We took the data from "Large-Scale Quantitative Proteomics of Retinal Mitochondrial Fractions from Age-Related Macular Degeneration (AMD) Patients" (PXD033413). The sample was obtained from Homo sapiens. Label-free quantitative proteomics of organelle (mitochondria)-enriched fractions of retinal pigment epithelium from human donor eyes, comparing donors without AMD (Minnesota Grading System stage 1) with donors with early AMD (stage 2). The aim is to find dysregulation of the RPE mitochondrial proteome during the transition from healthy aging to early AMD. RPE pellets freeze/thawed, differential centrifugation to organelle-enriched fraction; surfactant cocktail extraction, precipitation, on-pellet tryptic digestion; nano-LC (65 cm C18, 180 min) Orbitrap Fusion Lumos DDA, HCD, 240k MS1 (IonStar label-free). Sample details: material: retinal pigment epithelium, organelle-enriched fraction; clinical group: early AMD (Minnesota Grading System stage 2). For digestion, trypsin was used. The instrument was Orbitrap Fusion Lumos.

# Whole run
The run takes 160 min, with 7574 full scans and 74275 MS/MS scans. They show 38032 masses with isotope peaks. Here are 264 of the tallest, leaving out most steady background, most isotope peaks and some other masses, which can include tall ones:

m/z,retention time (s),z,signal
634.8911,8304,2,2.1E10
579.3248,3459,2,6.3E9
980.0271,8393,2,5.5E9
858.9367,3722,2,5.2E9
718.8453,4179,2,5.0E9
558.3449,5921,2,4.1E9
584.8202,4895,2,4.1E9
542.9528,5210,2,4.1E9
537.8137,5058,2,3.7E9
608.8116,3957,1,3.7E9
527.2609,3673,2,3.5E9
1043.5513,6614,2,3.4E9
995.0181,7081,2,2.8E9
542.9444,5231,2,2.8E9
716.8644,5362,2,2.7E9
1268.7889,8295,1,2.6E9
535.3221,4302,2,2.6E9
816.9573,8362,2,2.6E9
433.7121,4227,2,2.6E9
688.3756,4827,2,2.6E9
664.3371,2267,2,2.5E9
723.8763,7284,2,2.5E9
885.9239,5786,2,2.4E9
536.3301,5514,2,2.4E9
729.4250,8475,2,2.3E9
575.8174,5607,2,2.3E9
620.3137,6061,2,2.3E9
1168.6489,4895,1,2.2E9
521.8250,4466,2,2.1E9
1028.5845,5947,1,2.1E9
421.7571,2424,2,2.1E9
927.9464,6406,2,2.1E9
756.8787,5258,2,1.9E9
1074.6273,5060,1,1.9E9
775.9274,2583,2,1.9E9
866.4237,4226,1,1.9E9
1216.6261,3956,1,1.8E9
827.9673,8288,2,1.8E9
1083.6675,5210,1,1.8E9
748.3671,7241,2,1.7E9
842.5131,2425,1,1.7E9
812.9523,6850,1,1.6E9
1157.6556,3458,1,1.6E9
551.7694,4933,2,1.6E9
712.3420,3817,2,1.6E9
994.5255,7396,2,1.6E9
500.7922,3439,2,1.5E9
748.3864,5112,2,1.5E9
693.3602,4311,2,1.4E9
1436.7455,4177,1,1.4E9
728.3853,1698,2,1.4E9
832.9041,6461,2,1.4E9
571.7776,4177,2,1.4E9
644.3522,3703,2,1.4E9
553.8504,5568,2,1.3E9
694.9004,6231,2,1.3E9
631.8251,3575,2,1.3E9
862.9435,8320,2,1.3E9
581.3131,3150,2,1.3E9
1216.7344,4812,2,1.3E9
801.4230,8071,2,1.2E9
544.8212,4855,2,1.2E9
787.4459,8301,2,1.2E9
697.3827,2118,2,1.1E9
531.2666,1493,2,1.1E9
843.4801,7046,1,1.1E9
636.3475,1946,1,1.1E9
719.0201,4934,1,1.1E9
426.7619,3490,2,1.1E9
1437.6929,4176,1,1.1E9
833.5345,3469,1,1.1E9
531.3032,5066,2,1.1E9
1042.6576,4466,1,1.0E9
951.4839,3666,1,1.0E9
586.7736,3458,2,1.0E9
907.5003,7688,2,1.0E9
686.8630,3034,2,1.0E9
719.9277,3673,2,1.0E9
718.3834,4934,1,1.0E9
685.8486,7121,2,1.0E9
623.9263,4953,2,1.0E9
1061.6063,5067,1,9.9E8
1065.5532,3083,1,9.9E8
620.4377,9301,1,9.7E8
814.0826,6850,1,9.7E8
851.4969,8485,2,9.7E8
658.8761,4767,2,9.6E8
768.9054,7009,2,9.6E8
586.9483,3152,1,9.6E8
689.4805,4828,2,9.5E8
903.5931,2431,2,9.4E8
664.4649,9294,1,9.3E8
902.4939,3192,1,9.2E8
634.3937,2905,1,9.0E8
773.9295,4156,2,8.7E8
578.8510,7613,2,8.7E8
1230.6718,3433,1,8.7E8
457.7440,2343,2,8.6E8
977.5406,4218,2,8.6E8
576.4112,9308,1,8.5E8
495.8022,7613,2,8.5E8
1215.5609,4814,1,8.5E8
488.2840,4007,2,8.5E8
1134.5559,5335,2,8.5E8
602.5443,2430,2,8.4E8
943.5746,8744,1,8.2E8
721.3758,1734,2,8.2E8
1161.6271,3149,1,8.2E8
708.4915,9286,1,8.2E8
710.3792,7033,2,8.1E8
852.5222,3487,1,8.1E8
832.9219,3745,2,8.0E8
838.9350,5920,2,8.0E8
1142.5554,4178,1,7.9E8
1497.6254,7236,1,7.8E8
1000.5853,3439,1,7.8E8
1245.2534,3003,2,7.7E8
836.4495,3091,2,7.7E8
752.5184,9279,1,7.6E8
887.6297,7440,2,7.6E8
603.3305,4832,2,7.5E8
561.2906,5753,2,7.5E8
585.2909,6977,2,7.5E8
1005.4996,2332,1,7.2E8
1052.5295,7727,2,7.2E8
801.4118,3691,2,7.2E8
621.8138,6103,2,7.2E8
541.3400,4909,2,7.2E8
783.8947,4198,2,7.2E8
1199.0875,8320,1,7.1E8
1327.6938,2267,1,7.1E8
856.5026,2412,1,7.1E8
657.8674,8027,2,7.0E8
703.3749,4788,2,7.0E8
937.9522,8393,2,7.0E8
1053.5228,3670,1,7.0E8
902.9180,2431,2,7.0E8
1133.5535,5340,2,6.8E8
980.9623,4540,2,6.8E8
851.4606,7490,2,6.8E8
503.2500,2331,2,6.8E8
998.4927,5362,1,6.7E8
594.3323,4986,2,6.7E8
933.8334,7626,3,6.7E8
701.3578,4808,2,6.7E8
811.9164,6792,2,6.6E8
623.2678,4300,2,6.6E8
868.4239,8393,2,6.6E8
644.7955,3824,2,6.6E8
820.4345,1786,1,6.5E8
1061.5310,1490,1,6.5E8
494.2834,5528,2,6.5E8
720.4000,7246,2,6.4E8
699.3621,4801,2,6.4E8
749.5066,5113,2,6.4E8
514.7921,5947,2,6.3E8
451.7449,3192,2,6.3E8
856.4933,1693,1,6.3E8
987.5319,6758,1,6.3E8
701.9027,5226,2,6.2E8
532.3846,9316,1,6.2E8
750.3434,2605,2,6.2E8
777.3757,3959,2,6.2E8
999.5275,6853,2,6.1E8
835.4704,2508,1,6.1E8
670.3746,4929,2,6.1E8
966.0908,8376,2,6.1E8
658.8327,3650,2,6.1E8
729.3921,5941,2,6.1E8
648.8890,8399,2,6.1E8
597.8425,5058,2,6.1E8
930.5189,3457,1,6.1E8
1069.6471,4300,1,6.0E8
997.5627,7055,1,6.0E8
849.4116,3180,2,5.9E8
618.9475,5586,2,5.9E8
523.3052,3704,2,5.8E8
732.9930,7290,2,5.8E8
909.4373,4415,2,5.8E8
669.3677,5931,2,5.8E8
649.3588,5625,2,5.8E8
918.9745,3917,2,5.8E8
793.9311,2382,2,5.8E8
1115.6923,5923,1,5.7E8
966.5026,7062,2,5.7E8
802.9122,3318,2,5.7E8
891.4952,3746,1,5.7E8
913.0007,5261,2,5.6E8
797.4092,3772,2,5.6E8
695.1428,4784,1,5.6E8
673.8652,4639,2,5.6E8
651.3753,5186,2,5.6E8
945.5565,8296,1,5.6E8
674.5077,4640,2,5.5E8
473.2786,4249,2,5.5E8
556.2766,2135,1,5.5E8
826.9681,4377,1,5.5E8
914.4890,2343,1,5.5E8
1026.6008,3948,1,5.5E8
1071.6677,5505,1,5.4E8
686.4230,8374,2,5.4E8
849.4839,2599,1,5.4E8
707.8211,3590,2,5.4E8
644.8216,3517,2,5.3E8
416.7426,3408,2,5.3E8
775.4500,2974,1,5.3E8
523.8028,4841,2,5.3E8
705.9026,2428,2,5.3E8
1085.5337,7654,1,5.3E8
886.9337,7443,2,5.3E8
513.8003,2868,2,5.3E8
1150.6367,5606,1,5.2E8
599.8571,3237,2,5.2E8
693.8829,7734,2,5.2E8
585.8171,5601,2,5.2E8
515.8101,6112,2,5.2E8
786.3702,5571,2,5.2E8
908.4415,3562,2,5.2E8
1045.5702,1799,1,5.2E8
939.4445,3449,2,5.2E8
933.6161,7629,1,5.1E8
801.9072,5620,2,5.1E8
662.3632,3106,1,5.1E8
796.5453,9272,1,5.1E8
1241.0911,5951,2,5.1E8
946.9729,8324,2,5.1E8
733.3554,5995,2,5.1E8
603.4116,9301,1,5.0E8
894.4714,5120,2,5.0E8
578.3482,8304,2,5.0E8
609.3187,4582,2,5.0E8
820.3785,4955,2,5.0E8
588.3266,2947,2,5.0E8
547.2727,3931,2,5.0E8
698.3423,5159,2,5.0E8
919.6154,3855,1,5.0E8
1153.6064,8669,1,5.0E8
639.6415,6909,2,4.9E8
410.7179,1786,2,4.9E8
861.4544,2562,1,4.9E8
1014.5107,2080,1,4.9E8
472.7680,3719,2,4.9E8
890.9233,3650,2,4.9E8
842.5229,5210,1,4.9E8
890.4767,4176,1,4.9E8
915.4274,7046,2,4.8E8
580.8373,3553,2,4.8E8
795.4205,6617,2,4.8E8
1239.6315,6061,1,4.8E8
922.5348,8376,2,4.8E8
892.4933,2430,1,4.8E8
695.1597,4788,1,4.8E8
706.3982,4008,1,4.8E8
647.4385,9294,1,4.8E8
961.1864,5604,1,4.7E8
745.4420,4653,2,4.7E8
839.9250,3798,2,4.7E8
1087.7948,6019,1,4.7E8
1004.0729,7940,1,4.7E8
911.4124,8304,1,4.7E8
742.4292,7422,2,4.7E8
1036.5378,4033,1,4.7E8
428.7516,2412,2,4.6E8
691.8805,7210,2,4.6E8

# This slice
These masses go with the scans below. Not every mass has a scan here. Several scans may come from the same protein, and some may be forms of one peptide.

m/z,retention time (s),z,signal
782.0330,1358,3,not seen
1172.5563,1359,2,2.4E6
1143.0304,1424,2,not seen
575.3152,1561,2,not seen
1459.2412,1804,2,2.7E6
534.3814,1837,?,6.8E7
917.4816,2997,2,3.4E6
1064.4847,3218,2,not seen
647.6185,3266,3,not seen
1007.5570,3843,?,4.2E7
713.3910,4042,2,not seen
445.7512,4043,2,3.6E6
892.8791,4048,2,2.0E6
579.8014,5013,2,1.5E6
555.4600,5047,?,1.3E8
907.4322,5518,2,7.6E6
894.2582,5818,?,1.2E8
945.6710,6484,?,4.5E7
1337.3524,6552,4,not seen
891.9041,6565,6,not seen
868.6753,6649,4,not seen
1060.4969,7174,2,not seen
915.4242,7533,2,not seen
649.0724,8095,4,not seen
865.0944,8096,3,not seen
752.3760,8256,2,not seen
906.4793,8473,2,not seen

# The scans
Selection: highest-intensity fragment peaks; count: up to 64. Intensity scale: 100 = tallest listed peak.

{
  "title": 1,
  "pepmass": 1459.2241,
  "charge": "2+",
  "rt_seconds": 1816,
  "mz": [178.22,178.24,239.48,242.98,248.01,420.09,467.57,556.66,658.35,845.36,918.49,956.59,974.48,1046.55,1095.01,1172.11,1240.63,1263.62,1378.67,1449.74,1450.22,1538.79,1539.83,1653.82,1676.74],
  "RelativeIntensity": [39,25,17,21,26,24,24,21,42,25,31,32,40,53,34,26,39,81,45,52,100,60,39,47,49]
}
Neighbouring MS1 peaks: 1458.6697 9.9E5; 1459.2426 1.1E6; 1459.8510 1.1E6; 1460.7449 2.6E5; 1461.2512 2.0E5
Potential peptides:
  GKPNIGQEQPVDDAAEVPQREPEKER as its M+1 isotope | 60%
Peak annotations:
- y5, 658.35
- y13, 1538.79
- y14, 1653.82
- b12, 1263.62
- b13, 1378.67
- y17-NH3(2+), 974.48
- p-H2O(2+), 1449.74
- p-NH3(2+), 1450.22

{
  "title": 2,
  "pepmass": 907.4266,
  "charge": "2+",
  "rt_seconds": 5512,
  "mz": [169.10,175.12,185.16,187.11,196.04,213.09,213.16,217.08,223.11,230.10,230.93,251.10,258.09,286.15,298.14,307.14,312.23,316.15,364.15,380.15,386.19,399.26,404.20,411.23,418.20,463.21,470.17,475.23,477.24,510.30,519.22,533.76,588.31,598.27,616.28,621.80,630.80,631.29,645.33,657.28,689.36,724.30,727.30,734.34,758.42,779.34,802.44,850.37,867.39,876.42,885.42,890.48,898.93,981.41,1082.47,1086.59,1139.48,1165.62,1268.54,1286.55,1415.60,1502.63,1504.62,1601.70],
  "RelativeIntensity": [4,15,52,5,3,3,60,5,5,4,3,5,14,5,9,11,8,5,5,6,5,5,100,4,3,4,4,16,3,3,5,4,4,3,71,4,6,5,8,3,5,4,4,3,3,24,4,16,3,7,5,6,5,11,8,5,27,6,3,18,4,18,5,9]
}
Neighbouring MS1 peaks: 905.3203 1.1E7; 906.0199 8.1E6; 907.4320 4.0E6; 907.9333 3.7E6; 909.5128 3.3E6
Potential peptides:
  IVVSEFGTMAYPDPC[Carbamidomethyl]K | 99%
Peak annotations:
- y2, 307.14
- y3, 404.20
- y4, 519.22
- y5, 616.28
- y6, 779.34
- y7, 850.37
- y8, 981.41
- y9, 1082.47
- y10, 1139.48
- y11, 1286.55
- y12, 1415.60
- y13, 1502.63
- y14, 1601.70
- b2, 213.16
- b3, 312.23
- b4, 399.26
- y3-H2O, 386.19
- y5-H2O, 598.27
- y11-H2O, 1268.54
- b5-H2O, 510.30
- a2, 185.16
- internal VS-H2O, 169.10
- internal VS, 187.11
- internal PD, 213.09
- internal SE, 217.08
- internal PC[Carbamidomethyl]-CO, 230.10
- internal PC[Carbamidomethyl], 258.09
- internal SEF, 364.15
- internal PDPC[Carbamidomethyl], 470.17

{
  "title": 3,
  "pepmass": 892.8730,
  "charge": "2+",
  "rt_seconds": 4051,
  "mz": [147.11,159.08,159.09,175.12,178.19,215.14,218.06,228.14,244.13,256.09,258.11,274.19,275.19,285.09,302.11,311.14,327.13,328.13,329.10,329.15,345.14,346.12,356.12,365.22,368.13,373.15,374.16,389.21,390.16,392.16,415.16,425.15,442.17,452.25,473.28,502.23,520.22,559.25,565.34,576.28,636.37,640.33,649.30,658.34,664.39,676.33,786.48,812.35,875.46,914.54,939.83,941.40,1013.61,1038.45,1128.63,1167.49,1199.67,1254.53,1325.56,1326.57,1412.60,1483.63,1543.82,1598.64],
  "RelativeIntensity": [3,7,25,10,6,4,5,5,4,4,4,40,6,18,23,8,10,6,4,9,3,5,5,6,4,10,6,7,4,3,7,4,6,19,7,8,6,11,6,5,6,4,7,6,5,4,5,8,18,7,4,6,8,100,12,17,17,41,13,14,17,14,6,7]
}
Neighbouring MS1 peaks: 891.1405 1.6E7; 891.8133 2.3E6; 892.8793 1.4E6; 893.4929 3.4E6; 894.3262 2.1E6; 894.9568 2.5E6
Potential peptides:
  WDASASEPEYMEDVR | 99%
Peak annotations:
- y1, 175.12
- y2, 274.19
- y3, 389.21
- y5, 649.30
- y6, 812.35
- y7, 941.40
- y8, 1038.45
- y9, 1167.49
- y10, 1254.53
- y11, 1325.56
- y12, 1412.60
- y13, 1483.63
- y14, 1598.64
- b2, 302.11
- b3, 373.15
- b4-H2O, 442.17
- internal AS, 159.08
- internal DASA, 345.14
- Imm-W, 159.09
- y11+i, 1326.57

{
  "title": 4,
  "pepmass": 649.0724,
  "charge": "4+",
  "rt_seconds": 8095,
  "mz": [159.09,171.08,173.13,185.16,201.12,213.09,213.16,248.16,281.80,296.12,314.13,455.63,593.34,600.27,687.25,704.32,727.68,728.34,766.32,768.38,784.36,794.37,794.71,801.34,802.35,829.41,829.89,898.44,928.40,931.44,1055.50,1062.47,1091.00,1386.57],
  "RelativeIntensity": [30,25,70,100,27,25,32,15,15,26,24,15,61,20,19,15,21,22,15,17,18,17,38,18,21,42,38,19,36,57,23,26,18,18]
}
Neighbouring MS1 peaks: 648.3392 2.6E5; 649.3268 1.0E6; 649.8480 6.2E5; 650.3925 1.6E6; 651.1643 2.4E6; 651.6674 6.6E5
Potential peptides:
  VLSLAWEHPFLTHMFC[Carbamidomethyl]TFQTK | 90%
Peak annotations:
- y2, 248.16
- y6, 784.36
- y7, 931.44
- y8, 1062.47
- y9(2+), 600.27
- y13(2+), 829.41
- y16(2+), 1055.50
- y17(2+), 1091.00
- y17(3+), 727.68
- y19(3+), 794.37
- b2, 213.16
- a2, 185.16
- internal LS-CO, 173.13
- internal LS, 201.12
- Imm-W, 159.09

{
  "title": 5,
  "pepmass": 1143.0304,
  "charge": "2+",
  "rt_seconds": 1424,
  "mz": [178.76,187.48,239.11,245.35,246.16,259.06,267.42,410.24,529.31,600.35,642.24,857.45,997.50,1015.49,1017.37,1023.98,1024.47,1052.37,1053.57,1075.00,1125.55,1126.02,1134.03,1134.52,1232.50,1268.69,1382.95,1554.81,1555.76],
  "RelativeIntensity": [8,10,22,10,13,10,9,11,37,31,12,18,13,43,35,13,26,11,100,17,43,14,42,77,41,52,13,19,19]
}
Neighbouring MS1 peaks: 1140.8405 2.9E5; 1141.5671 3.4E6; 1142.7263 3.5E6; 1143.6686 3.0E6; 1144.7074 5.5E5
Potential peptides:
  HTSC[Carbamidomethyl]SSAGNDSKPVQEAPSVAR | 90%
Peak annotations:
- y2, 246.16
- y5, 529.31
- y6, 600.35
- y8, 857.45
- y10, 1053.57
- y12, 1268.69
- y20(2+), 1023.98
- b2, 239.11
- b10, 1017.37
- b12, 1232.50
- p-H2O(2+), 1134.03
- p-NH3(2+), 1134.52
- y20(2+)+i, 1024.47

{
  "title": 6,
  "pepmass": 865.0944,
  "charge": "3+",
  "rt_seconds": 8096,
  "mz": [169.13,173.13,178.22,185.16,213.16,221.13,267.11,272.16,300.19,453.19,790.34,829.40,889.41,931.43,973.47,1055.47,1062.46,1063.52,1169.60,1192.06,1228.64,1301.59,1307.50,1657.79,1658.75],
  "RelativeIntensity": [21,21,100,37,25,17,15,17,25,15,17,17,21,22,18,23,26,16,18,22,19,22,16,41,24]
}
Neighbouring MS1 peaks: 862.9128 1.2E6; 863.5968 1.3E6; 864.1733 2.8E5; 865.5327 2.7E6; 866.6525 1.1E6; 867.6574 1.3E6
Same neutral mass as scan 4, at another charge and at about the same time. Shared peaks include scan 4's b2, y7, y8 and y13(2+).
Potential peptides:
  VLSLAWEHPFLTHMFC[Carbamidomethyl]TFQTK | 90%
Peak annotations:
- y7, 931.43
- y8, 1062.46
- y13, 1657.79
- y13(2+), 829.40
- b2, 213.16
- b3, 300.19
- y14-NH3(2+), 889.41
- a2, 185.16
- internal SLA, 272.16
- internal WEH, 453.19

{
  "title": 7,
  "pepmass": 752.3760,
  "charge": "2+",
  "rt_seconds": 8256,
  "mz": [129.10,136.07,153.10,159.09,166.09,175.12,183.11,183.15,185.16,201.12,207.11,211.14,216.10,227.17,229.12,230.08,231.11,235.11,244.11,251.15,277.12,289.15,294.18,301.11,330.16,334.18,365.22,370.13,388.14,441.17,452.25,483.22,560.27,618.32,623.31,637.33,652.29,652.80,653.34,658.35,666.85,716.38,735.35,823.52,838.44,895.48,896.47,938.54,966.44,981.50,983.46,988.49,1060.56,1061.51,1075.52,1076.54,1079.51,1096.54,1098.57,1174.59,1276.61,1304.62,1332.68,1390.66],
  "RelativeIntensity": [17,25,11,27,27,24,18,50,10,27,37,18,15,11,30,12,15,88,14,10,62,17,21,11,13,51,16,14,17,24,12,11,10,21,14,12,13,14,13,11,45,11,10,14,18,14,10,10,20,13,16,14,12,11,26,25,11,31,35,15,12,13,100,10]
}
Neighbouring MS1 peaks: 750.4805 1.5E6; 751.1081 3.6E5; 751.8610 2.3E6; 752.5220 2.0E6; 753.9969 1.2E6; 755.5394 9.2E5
Potential peptides:
  LDTNGPFTHLIEF | 99%
Peak annotations:
- y1, 166.09
- y5, 658.35
- y9, 1060.56
- y10, 1174.59
- y12, 1390.66
- b2, 229.12
- b3, 330.16
- b9, 983.46
- b10, 1096.54
- y2-H2O, 277.12
- b5-H2O, 483.22
- b9-NH3, 966.44
- b10-NH3, 1079.51
- a2, 201.12
- internal DTNG, 388.14

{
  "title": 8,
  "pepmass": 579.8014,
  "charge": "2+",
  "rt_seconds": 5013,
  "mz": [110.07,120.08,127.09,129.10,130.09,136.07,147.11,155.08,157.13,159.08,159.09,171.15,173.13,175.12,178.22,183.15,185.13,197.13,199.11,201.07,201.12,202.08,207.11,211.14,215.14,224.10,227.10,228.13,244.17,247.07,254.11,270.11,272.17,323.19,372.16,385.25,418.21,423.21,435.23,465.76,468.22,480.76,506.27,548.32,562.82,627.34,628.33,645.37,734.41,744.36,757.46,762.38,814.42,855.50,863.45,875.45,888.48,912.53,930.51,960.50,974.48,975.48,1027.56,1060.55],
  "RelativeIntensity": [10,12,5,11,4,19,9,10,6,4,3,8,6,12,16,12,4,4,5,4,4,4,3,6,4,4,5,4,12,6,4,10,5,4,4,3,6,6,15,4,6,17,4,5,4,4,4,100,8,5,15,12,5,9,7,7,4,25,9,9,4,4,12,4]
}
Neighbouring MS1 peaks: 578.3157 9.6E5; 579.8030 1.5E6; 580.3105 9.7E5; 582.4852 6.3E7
Potential peptides:
  MDGPLPLPYR | 99%
Peak annotations:
- y1, 175.12
- y3, 435.23
- y4, 548.32
- y5, 645.37
- y5(2+), 323.19
- y7, 855.50
- y8, 912.53
- y9, 1027.56
- b2, 247.07
- y3-NH3, 418.21
- y5-NH3, 628.33
- internal DGP, 270.11
- Imm-Y, 136.07

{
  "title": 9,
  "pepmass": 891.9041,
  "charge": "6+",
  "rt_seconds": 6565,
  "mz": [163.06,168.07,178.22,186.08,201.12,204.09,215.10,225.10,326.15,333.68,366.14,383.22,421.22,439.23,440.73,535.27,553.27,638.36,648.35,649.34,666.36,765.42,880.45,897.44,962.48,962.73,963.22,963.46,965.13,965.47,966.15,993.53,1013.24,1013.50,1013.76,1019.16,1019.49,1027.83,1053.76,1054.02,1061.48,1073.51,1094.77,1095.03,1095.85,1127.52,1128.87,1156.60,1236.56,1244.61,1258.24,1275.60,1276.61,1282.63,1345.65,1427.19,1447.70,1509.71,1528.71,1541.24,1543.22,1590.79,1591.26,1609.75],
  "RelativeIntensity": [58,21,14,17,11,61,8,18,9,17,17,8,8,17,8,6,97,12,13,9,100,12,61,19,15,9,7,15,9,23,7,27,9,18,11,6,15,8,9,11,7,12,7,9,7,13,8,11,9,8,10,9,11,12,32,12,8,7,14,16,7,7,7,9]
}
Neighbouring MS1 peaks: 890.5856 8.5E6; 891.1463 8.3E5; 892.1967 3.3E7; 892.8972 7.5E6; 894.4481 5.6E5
Potential peptides: unidentified

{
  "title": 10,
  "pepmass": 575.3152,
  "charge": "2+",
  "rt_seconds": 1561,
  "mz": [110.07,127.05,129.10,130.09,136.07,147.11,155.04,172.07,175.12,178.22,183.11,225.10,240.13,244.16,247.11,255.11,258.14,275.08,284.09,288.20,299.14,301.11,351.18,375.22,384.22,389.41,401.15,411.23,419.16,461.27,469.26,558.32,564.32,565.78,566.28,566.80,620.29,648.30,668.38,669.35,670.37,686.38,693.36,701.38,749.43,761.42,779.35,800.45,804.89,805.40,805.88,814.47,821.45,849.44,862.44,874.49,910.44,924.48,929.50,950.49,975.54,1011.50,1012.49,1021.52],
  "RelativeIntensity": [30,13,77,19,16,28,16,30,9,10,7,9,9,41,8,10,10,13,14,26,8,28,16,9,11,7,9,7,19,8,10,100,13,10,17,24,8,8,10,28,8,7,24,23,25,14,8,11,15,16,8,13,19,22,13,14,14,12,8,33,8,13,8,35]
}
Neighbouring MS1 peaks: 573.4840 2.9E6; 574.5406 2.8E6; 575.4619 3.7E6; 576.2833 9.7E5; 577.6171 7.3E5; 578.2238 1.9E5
Potential peptides:
  KAEKEFELR | 99%
Peak annotations:
- y1, 175.12
- y2, 288.20
- y4, 564.32
- y5, 693.36
- y6, 821.45
- y6(2+), 411.23
- y7, 950.49
- y8, 1021.52
- b2-NH3, 183.11
- p-NH3(2+), 566.80

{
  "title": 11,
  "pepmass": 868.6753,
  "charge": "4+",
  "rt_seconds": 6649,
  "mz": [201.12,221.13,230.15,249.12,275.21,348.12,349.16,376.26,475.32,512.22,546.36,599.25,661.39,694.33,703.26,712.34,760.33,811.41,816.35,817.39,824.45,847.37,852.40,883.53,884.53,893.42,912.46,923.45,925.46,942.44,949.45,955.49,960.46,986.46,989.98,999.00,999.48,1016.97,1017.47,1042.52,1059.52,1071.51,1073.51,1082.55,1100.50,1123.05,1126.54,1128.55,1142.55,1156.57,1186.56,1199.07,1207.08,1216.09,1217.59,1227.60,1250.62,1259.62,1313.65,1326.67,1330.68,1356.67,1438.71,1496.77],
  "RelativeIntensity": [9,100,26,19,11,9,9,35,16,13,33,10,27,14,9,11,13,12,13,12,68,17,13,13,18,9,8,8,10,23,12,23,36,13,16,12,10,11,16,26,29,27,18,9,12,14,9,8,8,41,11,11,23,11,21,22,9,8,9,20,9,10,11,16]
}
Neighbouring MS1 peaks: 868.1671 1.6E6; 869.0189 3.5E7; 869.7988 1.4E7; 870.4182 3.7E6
Potential peptides:
  TFPNHYSIVTGLYEESHGIVANSMYDAVTKK | 99%
Peak annotations:
- y2, 275.21
- y3, 376.26
- y4, 475.32
- y5, 546.36
- y6, 661.39
- y7, 824.45
- y8, 955.49
- y9, 1042.52
- y10, 1156.57
- y11, 1227.60
- y12, 1326.67
- y14, 1496.77
- y17(2+), 925.46
- y18(2+), 989.98
- y19(2+), 1071.51
- y22(2+), 1207.08
- y25(2+), 1356.67
- b2, 249.12
- b6, 760.33
- b7, 847.37
- b8, 960.46
- b9, 1059.52
- b11, 1217.59
- b12, 1330.68
- b18(2+), 1016.97
- b19(2+), 1073.51
- b20(2+), 1123.05
- b8-H2O, 942.44
- b10-H2O, 1142.55
- b12-NH3, 1313.65
- a2, 221.13
- internal SI, 201.12
- internal TK, 230.15
- internal PNH, 349.16
- internal PNHY, 512.22
- internal PNHYS, 599.25
- internal PNHYSI, 712.34
- b18(2+)+i, 1017.47

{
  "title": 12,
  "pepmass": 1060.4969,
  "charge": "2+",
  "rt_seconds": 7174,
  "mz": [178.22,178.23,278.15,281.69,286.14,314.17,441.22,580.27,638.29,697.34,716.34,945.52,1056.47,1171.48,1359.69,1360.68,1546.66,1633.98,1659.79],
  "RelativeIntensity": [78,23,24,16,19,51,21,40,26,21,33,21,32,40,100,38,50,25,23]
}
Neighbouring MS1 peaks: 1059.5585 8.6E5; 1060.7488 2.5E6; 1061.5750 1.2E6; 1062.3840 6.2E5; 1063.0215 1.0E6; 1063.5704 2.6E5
Potential peptides:
  LAEFIDFLDKNDEEYMK | 90%
Peak annotations:
- y2, 278.15
- y3, 441.22
- y8, 1056.47
- y9, 1171.48
- y12, 1546.66
- b3, 314.17

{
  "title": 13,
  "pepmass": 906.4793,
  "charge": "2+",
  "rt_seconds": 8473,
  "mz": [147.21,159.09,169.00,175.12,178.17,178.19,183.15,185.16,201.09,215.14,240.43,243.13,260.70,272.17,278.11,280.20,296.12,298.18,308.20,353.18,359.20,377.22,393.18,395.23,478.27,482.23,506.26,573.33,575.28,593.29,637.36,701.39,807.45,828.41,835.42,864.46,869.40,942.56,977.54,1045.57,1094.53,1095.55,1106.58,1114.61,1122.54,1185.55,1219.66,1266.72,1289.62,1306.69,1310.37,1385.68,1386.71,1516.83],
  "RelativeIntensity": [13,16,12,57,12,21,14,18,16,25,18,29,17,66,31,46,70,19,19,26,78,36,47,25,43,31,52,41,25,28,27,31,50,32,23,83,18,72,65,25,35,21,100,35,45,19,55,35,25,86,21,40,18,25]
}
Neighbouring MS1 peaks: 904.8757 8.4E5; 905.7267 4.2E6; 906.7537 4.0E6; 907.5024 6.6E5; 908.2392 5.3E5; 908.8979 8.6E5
Potential peptides:
  [Gln->pyro-Glu]-QSPPLSLEIYQTLSPR | 99%
Peak annotations:
- y1, 175.12
- y2, 272.17
- y3, 359.20
- y5, 573.33
- y6, 701.39
- y7, 864.46
- y8, 977.54
- y9, 1106.58
- y10, 1219.66
- y11, 1306.69
- y13, 1516.83
- y14(2+), 807.45
- b3, 296.12
- b4, 393.18
- b5, 506.26
- b6, 593.29
- b8, 835.42
- b3-H2O, 278.11
- b6-H2O, 575.28
- b10-NH3, 1094.53
- a5, 478.27
- internal TL, 215.14
- internal LE, 243.13
- internal PLS, 298.18
- internal PPL, 308.20
- internal SPPL, 395.23
- internal PPLSLE, 637.36

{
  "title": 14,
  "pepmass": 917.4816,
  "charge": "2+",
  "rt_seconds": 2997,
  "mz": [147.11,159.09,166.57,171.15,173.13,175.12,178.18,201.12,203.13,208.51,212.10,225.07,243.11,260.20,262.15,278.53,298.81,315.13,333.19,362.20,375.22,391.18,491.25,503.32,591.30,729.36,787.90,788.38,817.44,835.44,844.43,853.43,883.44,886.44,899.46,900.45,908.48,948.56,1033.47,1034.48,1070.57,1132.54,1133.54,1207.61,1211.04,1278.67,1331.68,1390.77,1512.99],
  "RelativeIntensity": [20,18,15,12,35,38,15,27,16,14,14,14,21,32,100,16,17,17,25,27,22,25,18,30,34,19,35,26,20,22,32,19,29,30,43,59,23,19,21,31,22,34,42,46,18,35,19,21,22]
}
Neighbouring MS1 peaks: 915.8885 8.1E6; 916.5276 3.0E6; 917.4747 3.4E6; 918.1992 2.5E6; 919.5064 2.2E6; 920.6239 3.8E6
Potential peptides:
  TVNQLAHALHMDKDLK | 99%
Peak annotations:
- y1, 147.11
- y2, 260.20
- y3, 375.22
- y4, 503.32
- y7, 886.44
- y9, 1070.57
- y10, 1207.61
- y11, 1278.67
- b2, 201.12
- b8, 835.44
- b14(2+), 787.90
- b15(2+), 844.43
- a2, 173.13
- p-H2O(2+), 908.48

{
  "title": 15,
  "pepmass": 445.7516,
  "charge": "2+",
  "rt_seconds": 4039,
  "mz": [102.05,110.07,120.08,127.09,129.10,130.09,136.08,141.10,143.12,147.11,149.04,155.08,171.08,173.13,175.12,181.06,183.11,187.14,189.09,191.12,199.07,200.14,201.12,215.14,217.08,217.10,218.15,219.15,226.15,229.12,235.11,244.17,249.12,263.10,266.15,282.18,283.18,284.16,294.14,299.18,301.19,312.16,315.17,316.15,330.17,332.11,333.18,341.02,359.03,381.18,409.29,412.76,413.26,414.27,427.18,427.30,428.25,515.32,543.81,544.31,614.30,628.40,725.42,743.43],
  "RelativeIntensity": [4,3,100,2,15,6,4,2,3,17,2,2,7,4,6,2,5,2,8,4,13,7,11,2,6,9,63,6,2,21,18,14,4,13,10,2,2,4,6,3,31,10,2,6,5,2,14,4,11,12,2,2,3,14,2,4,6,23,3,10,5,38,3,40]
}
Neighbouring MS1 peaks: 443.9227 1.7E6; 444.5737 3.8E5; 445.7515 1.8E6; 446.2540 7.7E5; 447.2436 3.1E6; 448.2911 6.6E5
Potential peptides:
  FDITIGPK | 99%
Peak annotations:
- y1, 147.11
- y2, 244.17
- y3, 301.19
- y4, 414.27
- y5, 515.32
- y6, 628.40
- y7, 743.43
- b2, 263.10
- y1-H2O, 129.10
- y1-NH3, 130.09
- y2-H2O, 226.15
- y3-H2O, 283.18
- y3-NH3, 284.16
- y7-H2O, 725.42
- a2, 235.11
- internal GP-CO, 127.09
- internal GP, 155.08
- internal IT-CO, 187.14
- internal DI-CO, 201.12
- internal IT, 215.14
- internal DI, 229.12
- internal DIT-H2O, 312.16
- internal DIT, 330.17
- Imm-F, 120.08

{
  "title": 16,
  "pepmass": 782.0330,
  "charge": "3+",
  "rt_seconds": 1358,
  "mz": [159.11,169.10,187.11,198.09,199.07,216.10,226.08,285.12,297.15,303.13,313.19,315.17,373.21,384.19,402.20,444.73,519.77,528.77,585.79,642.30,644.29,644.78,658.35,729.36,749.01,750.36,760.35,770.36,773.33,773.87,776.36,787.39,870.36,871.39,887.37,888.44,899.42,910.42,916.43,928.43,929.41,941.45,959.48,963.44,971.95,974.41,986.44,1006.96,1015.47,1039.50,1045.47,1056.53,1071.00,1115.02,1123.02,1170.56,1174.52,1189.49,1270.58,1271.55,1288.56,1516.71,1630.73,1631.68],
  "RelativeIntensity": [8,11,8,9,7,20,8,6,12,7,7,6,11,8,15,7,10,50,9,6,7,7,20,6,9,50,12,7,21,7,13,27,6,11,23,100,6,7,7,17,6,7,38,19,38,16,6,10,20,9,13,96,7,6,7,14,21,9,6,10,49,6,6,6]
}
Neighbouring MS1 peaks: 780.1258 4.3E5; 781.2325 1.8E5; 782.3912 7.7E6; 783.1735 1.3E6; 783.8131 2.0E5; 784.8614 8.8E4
Potential peptides:
  VSQSPSKDSEENPATEERPEK | 99%
Peak annotations:
- y3, 373.21
- y5, 658.35
- y6, 787.39
- y7, 888.44
- y7(2+), 444.73
- y8, 959.48
- y9, 1056.53
- y9(2+), 528.77
- y10, 1170.56
- y10(2+), 585.79
- y14, 1630.73
- y17(2+), 971.95
- y18(2+), 1015.47
- y20(2+), 1123.02
- y20(3+), 749.01
- b2, 187.11
- b3, 315.17
- b4, 402.20
- b9, 916.43
- b10, 1045.47
- b11, 1174.52
- b12, 1288.56
- b12(2+), 644.78
- b18(2+), 986.44
- y9-NH3, 1039.50
- y9-H2O(2+), 519.77
- y15-NH3(2+), 871.39
- y17-NH3(2+), 963.44
- y18-NH3(2+), 1006.96
- b2-H2O, 169.10
- b3-H2O, 297.15
- b4-H2O, 384.19
- b9-NH3, 899.42
- b12-NH3, 1271.55
- a2, 159.11
- p-NH3(3+), 776.36
- internal SQ-H2O, 198.09
- internal SQ, 216.10
- internal SQS-H2O, 285.12
- internal SQS, 303.13
- internal PSK, 313.19
- internal PSKDSE, 644.29

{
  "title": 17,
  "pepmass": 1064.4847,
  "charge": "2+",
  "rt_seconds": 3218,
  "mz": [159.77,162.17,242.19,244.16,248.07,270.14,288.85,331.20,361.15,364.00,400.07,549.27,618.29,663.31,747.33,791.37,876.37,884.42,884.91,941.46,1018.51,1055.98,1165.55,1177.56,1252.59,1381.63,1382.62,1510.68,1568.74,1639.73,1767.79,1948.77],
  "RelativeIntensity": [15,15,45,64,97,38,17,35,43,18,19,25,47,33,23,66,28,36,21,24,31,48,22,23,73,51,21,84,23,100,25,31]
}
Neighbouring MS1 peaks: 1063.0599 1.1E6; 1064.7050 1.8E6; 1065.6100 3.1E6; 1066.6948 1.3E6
Potential peptides:
  SC[Carbamidomethyl]LKEEESFNIQNSMSPK | 99%
Peak annotations:
- y2, 244.16
- y3, 331.20
- y5, 549.27
- y6, 663.31
- y7, 791.37
- y9, 1018.51
- y10, 1165.55
- y11, 1252.59
- y12, 1381.63
- y13, 1510.68
- y14, 1639.73
- y15, 1767.79
- y15(2+), 884.42
- b2, 248.07
- b3, 361.15
- b5, 618.29
- b6, 747.33
- b7, 876.37
- p-NH3(2+), 1055.98
- internal LK, 242.19

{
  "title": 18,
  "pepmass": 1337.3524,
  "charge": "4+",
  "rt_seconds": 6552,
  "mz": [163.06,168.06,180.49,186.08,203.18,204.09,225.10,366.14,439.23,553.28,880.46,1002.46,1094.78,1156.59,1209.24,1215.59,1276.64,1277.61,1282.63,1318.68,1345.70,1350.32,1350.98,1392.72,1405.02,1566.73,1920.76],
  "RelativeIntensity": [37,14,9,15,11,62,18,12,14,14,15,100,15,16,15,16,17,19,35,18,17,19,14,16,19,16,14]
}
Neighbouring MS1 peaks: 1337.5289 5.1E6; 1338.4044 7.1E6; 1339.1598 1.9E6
Potential peptides: no reliable match

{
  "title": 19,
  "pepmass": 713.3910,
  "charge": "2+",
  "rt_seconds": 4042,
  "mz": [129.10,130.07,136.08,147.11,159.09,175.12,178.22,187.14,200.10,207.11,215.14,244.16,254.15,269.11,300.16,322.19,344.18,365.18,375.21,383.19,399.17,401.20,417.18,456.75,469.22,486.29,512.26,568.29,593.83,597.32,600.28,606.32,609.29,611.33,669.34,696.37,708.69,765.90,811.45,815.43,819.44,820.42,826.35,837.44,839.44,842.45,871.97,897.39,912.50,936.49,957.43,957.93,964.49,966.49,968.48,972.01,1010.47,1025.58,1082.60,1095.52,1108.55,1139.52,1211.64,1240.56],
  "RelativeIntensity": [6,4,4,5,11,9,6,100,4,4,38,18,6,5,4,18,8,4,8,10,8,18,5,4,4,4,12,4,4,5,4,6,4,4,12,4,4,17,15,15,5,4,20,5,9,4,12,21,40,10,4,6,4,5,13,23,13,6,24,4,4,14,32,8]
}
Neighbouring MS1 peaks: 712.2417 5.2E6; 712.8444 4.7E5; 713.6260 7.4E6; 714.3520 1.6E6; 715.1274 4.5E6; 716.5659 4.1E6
Potential peptides:
  TIEGITVTVHMPK | 99%
Peak annotations:
- y1, 147.11
- y2, 244.16
- y3, 375.21
- y4, 512.26
- y5, 611.33
- y7, 811.45
- y8, 912.50
- y8(2+), 456.75
- y9, 1025.58
- y10, 1082.60
- y11, 1211.64
- y11(2+), 606.32
- b2, 215.14
- b3, 344.18
- b4, 401.20
- y1-H2O, 129.10
- b4-H2O, 383.19
- b6-H2O, 597.32
- a2, 187.14
- internal HM, 269.11
- internal IEG, 300.16

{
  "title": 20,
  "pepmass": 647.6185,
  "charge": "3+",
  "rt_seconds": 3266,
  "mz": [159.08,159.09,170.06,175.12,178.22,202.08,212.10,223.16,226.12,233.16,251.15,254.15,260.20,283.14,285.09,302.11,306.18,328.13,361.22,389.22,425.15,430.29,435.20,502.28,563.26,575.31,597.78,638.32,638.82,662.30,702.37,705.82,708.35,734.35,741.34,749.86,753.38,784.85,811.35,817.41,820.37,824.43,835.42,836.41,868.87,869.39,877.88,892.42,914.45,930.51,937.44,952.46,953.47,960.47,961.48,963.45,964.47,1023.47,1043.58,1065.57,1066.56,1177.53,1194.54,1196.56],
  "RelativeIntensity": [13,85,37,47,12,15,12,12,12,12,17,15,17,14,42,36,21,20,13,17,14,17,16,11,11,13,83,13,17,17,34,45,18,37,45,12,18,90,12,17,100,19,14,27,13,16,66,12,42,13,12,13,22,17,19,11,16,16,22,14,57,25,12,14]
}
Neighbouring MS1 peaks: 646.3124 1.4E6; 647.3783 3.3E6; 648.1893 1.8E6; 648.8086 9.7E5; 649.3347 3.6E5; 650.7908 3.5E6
Relative to scan 3, the neutral mass is about 156.10 Da heavier. The peaks in common include that scan's b2 and y1. Shifted by that mass: that scan's y2 to 430.29 (y3 here), y8 to 1194.54 (y9 here).
Potential peptides:
  WDASASEPEYMEDVRR | 99%
Peak annotations:
- y1, 175.12
- y3, 430.29
- y9, 1194.54
- y9(2+), 597.78
- y10(2+), 662.30
- y11(2+), 705.82
- y12(2+), 741.34
- y13(2+), 784.85
- y14(2+), 820.37
- y15(2+), 877.88
- b2, 302.11
- y9-NH3, 1177.53
- y14-H2O(2+), 811.35
- y15-H2O(2+), 868.87
- internal AS, 159.08
- Imm-W, 159.09

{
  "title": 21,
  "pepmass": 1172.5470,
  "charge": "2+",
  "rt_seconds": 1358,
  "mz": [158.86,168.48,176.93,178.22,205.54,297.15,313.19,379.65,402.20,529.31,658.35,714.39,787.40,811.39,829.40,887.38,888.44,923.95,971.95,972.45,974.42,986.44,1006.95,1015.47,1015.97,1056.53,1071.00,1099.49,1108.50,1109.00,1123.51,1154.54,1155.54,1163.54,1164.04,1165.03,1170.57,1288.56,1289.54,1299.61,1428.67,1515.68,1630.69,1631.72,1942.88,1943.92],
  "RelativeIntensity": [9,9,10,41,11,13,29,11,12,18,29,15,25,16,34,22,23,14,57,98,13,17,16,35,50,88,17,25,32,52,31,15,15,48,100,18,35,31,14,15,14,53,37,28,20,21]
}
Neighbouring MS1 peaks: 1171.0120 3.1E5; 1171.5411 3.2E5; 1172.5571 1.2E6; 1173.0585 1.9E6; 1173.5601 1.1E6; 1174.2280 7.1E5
The same neutral mass as scan 16, in a different charge state and at about the same time. The peaks in common include that scan's b18(2+), y5, y6, y7, y9, y10, y17(2+) and y18(2+).
Potential peptides:
  VSQSPSKDSEENPATEERPEK | 99%
Peak annotations:
- y4, 529.31
- y5, 658.35
- y6, 787.40
- y7, 888.44
- y9, 1056.53
- y10, 1170.57
- y11, 1299.61
- y12, 1428.67
- y13, 1515.68
- y14, 1630.69
- y17, 1942.88
- y17(2+), 971.95
- y18(2+), 1015.47
- b4, 402.20
- b7, 714.39
- b8, 829.40
- b12, 1288.56
- b18(2+), 986.44
- b20(2+), 1099.49
- y18-NH3(2+), 1006.95
- y19-NH3(2+), 1071.00
- b3-H2O, 297.15
- b8-H2O, 811.39
- p-H2O(2+), 1163.54
- p-NH3(2+), 1164.04
- internal PSK, 313.19
- y17(2+)+i, 972.45
- y18(2+)+i, 1015.97

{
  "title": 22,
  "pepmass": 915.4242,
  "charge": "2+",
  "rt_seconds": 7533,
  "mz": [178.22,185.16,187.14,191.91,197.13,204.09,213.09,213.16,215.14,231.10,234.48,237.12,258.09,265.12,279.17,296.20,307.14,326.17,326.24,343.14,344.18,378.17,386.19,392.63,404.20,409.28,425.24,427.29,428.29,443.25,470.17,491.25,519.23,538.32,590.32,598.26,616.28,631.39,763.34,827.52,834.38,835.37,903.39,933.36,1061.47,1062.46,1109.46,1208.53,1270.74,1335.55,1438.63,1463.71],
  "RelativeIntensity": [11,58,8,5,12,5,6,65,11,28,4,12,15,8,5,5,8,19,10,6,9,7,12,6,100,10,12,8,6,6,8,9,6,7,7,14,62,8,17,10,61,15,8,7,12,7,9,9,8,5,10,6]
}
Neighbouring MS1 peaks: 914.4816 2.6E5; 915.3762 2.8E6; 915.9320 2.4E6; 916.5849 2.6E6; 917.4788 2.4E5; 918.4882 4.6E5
Relative to scan 2, the neutral mass is about 16.00 Da heavier. The peaks in common include scan 2's b2, y2, y3, y4 and y5.
Potential peptides:
  IVVSEFGTM[Oxidation]AYPDPC[Carbamidomethyl]K | 90%
Peak annotations:
- y2, 307.14
- y3, 404.20
- y4, 519.23
- y5, 616.28
- b2, 213.16
- y3-H2O, 386.19
- y5-H2O, 598.26
- a2, 185.16
- internal PD, 213.09
- internal PC[Carbamidomethyl], 258.09
- internal PDPC[Carbamidomethyl], 470.17

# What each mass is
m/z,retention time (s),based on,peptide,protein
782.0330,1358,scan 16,VSQSPSKDSEENPATEERPEK,STX18
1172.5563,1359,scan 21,VSQSPSKDSEENPATEERPEK,STX18
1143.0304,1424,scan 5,HTSC[Carbamidomethyl]SSAGNDSKPVQEAPSVAR,STIM2
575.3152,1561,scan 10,KAEKEFELR,STIM2
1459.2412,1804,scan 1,GKPNIGQEQPVDDAAEVPQREPEKER as its M+1 isotope (uncertain),"OS9, if the peptide is right"
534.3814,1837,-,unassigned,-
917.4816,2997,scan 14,TVNQLAHALHMDKDLK,MFN1
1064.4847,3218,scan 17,SC[Carbamidomethyl]LKEEESFNIQNSMSPK,CSPG5 (or a close relative)
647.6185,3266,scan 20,WDASASEPEYMEDVRR,MFN1
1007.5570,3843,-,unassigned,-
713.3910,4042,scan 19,TIEGITVTVHMPK,AP3M1
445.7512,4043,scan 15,FDITIGPK,AP3M1
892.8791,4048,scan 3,WDASASEPEYMEDVR,MFN1
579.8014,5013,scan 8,MDGPLPLPYR,SESN3
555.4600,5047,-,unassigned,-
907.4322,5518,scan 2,IVVSEFGTMAYPDPC[Carbamidomethyl]K,BCO1
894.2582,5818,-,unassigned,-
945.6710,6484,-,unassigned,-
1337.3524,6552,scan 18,unassigned,-
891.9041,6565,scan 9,unassigned,-
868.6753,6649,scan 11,TFPNHYSIVTGLYEESHGIVANSMYDAVTKK,ENPP4
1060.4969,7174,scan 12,LAEFIDFLDKNDEEYMK,FUT11
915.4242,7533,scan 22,IVVSEFGTM[Oxidation]AYPDPC[Carbamidomethyl]K,BCO1
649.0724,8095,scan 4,VLSLAWEHPFLTHMFC[Carbamidomethyl]TFQTK,PRKCQ
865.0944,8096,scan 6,VLSLAWEHPFLTHMFC[Carbamidomethyl]TFQTK,PRKCQ
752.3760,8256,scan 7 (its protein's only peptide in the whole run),LDTNGPFTHLIEF,DTD2 (rests on one peptide)
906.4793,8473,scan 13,[Gln->pyro-Glu]-QSPPLSLEIYQTLSPR,STIM2

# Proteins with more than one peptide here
- Scans 3, 14 and 20: 3 peptides of Mitofusin-1 (MFN1, Q8IWA4). These scans cover residues 138-153 and 239-254 of its 741 residues.
- Scans 5, 10 and 13: 3 peptides of Stromal interaction molecule 2 (STIM2, Q9P246). These scans cover residues 334-342, 608-623 and 695-716 of its 746 residues.
- Scans 15 and 19: 2 peptides of AP-3 complex subunit mu-1 (AP3M1, Q9Y2T2). These scans cover residues 291-298 and 304-316 of its 418 residues.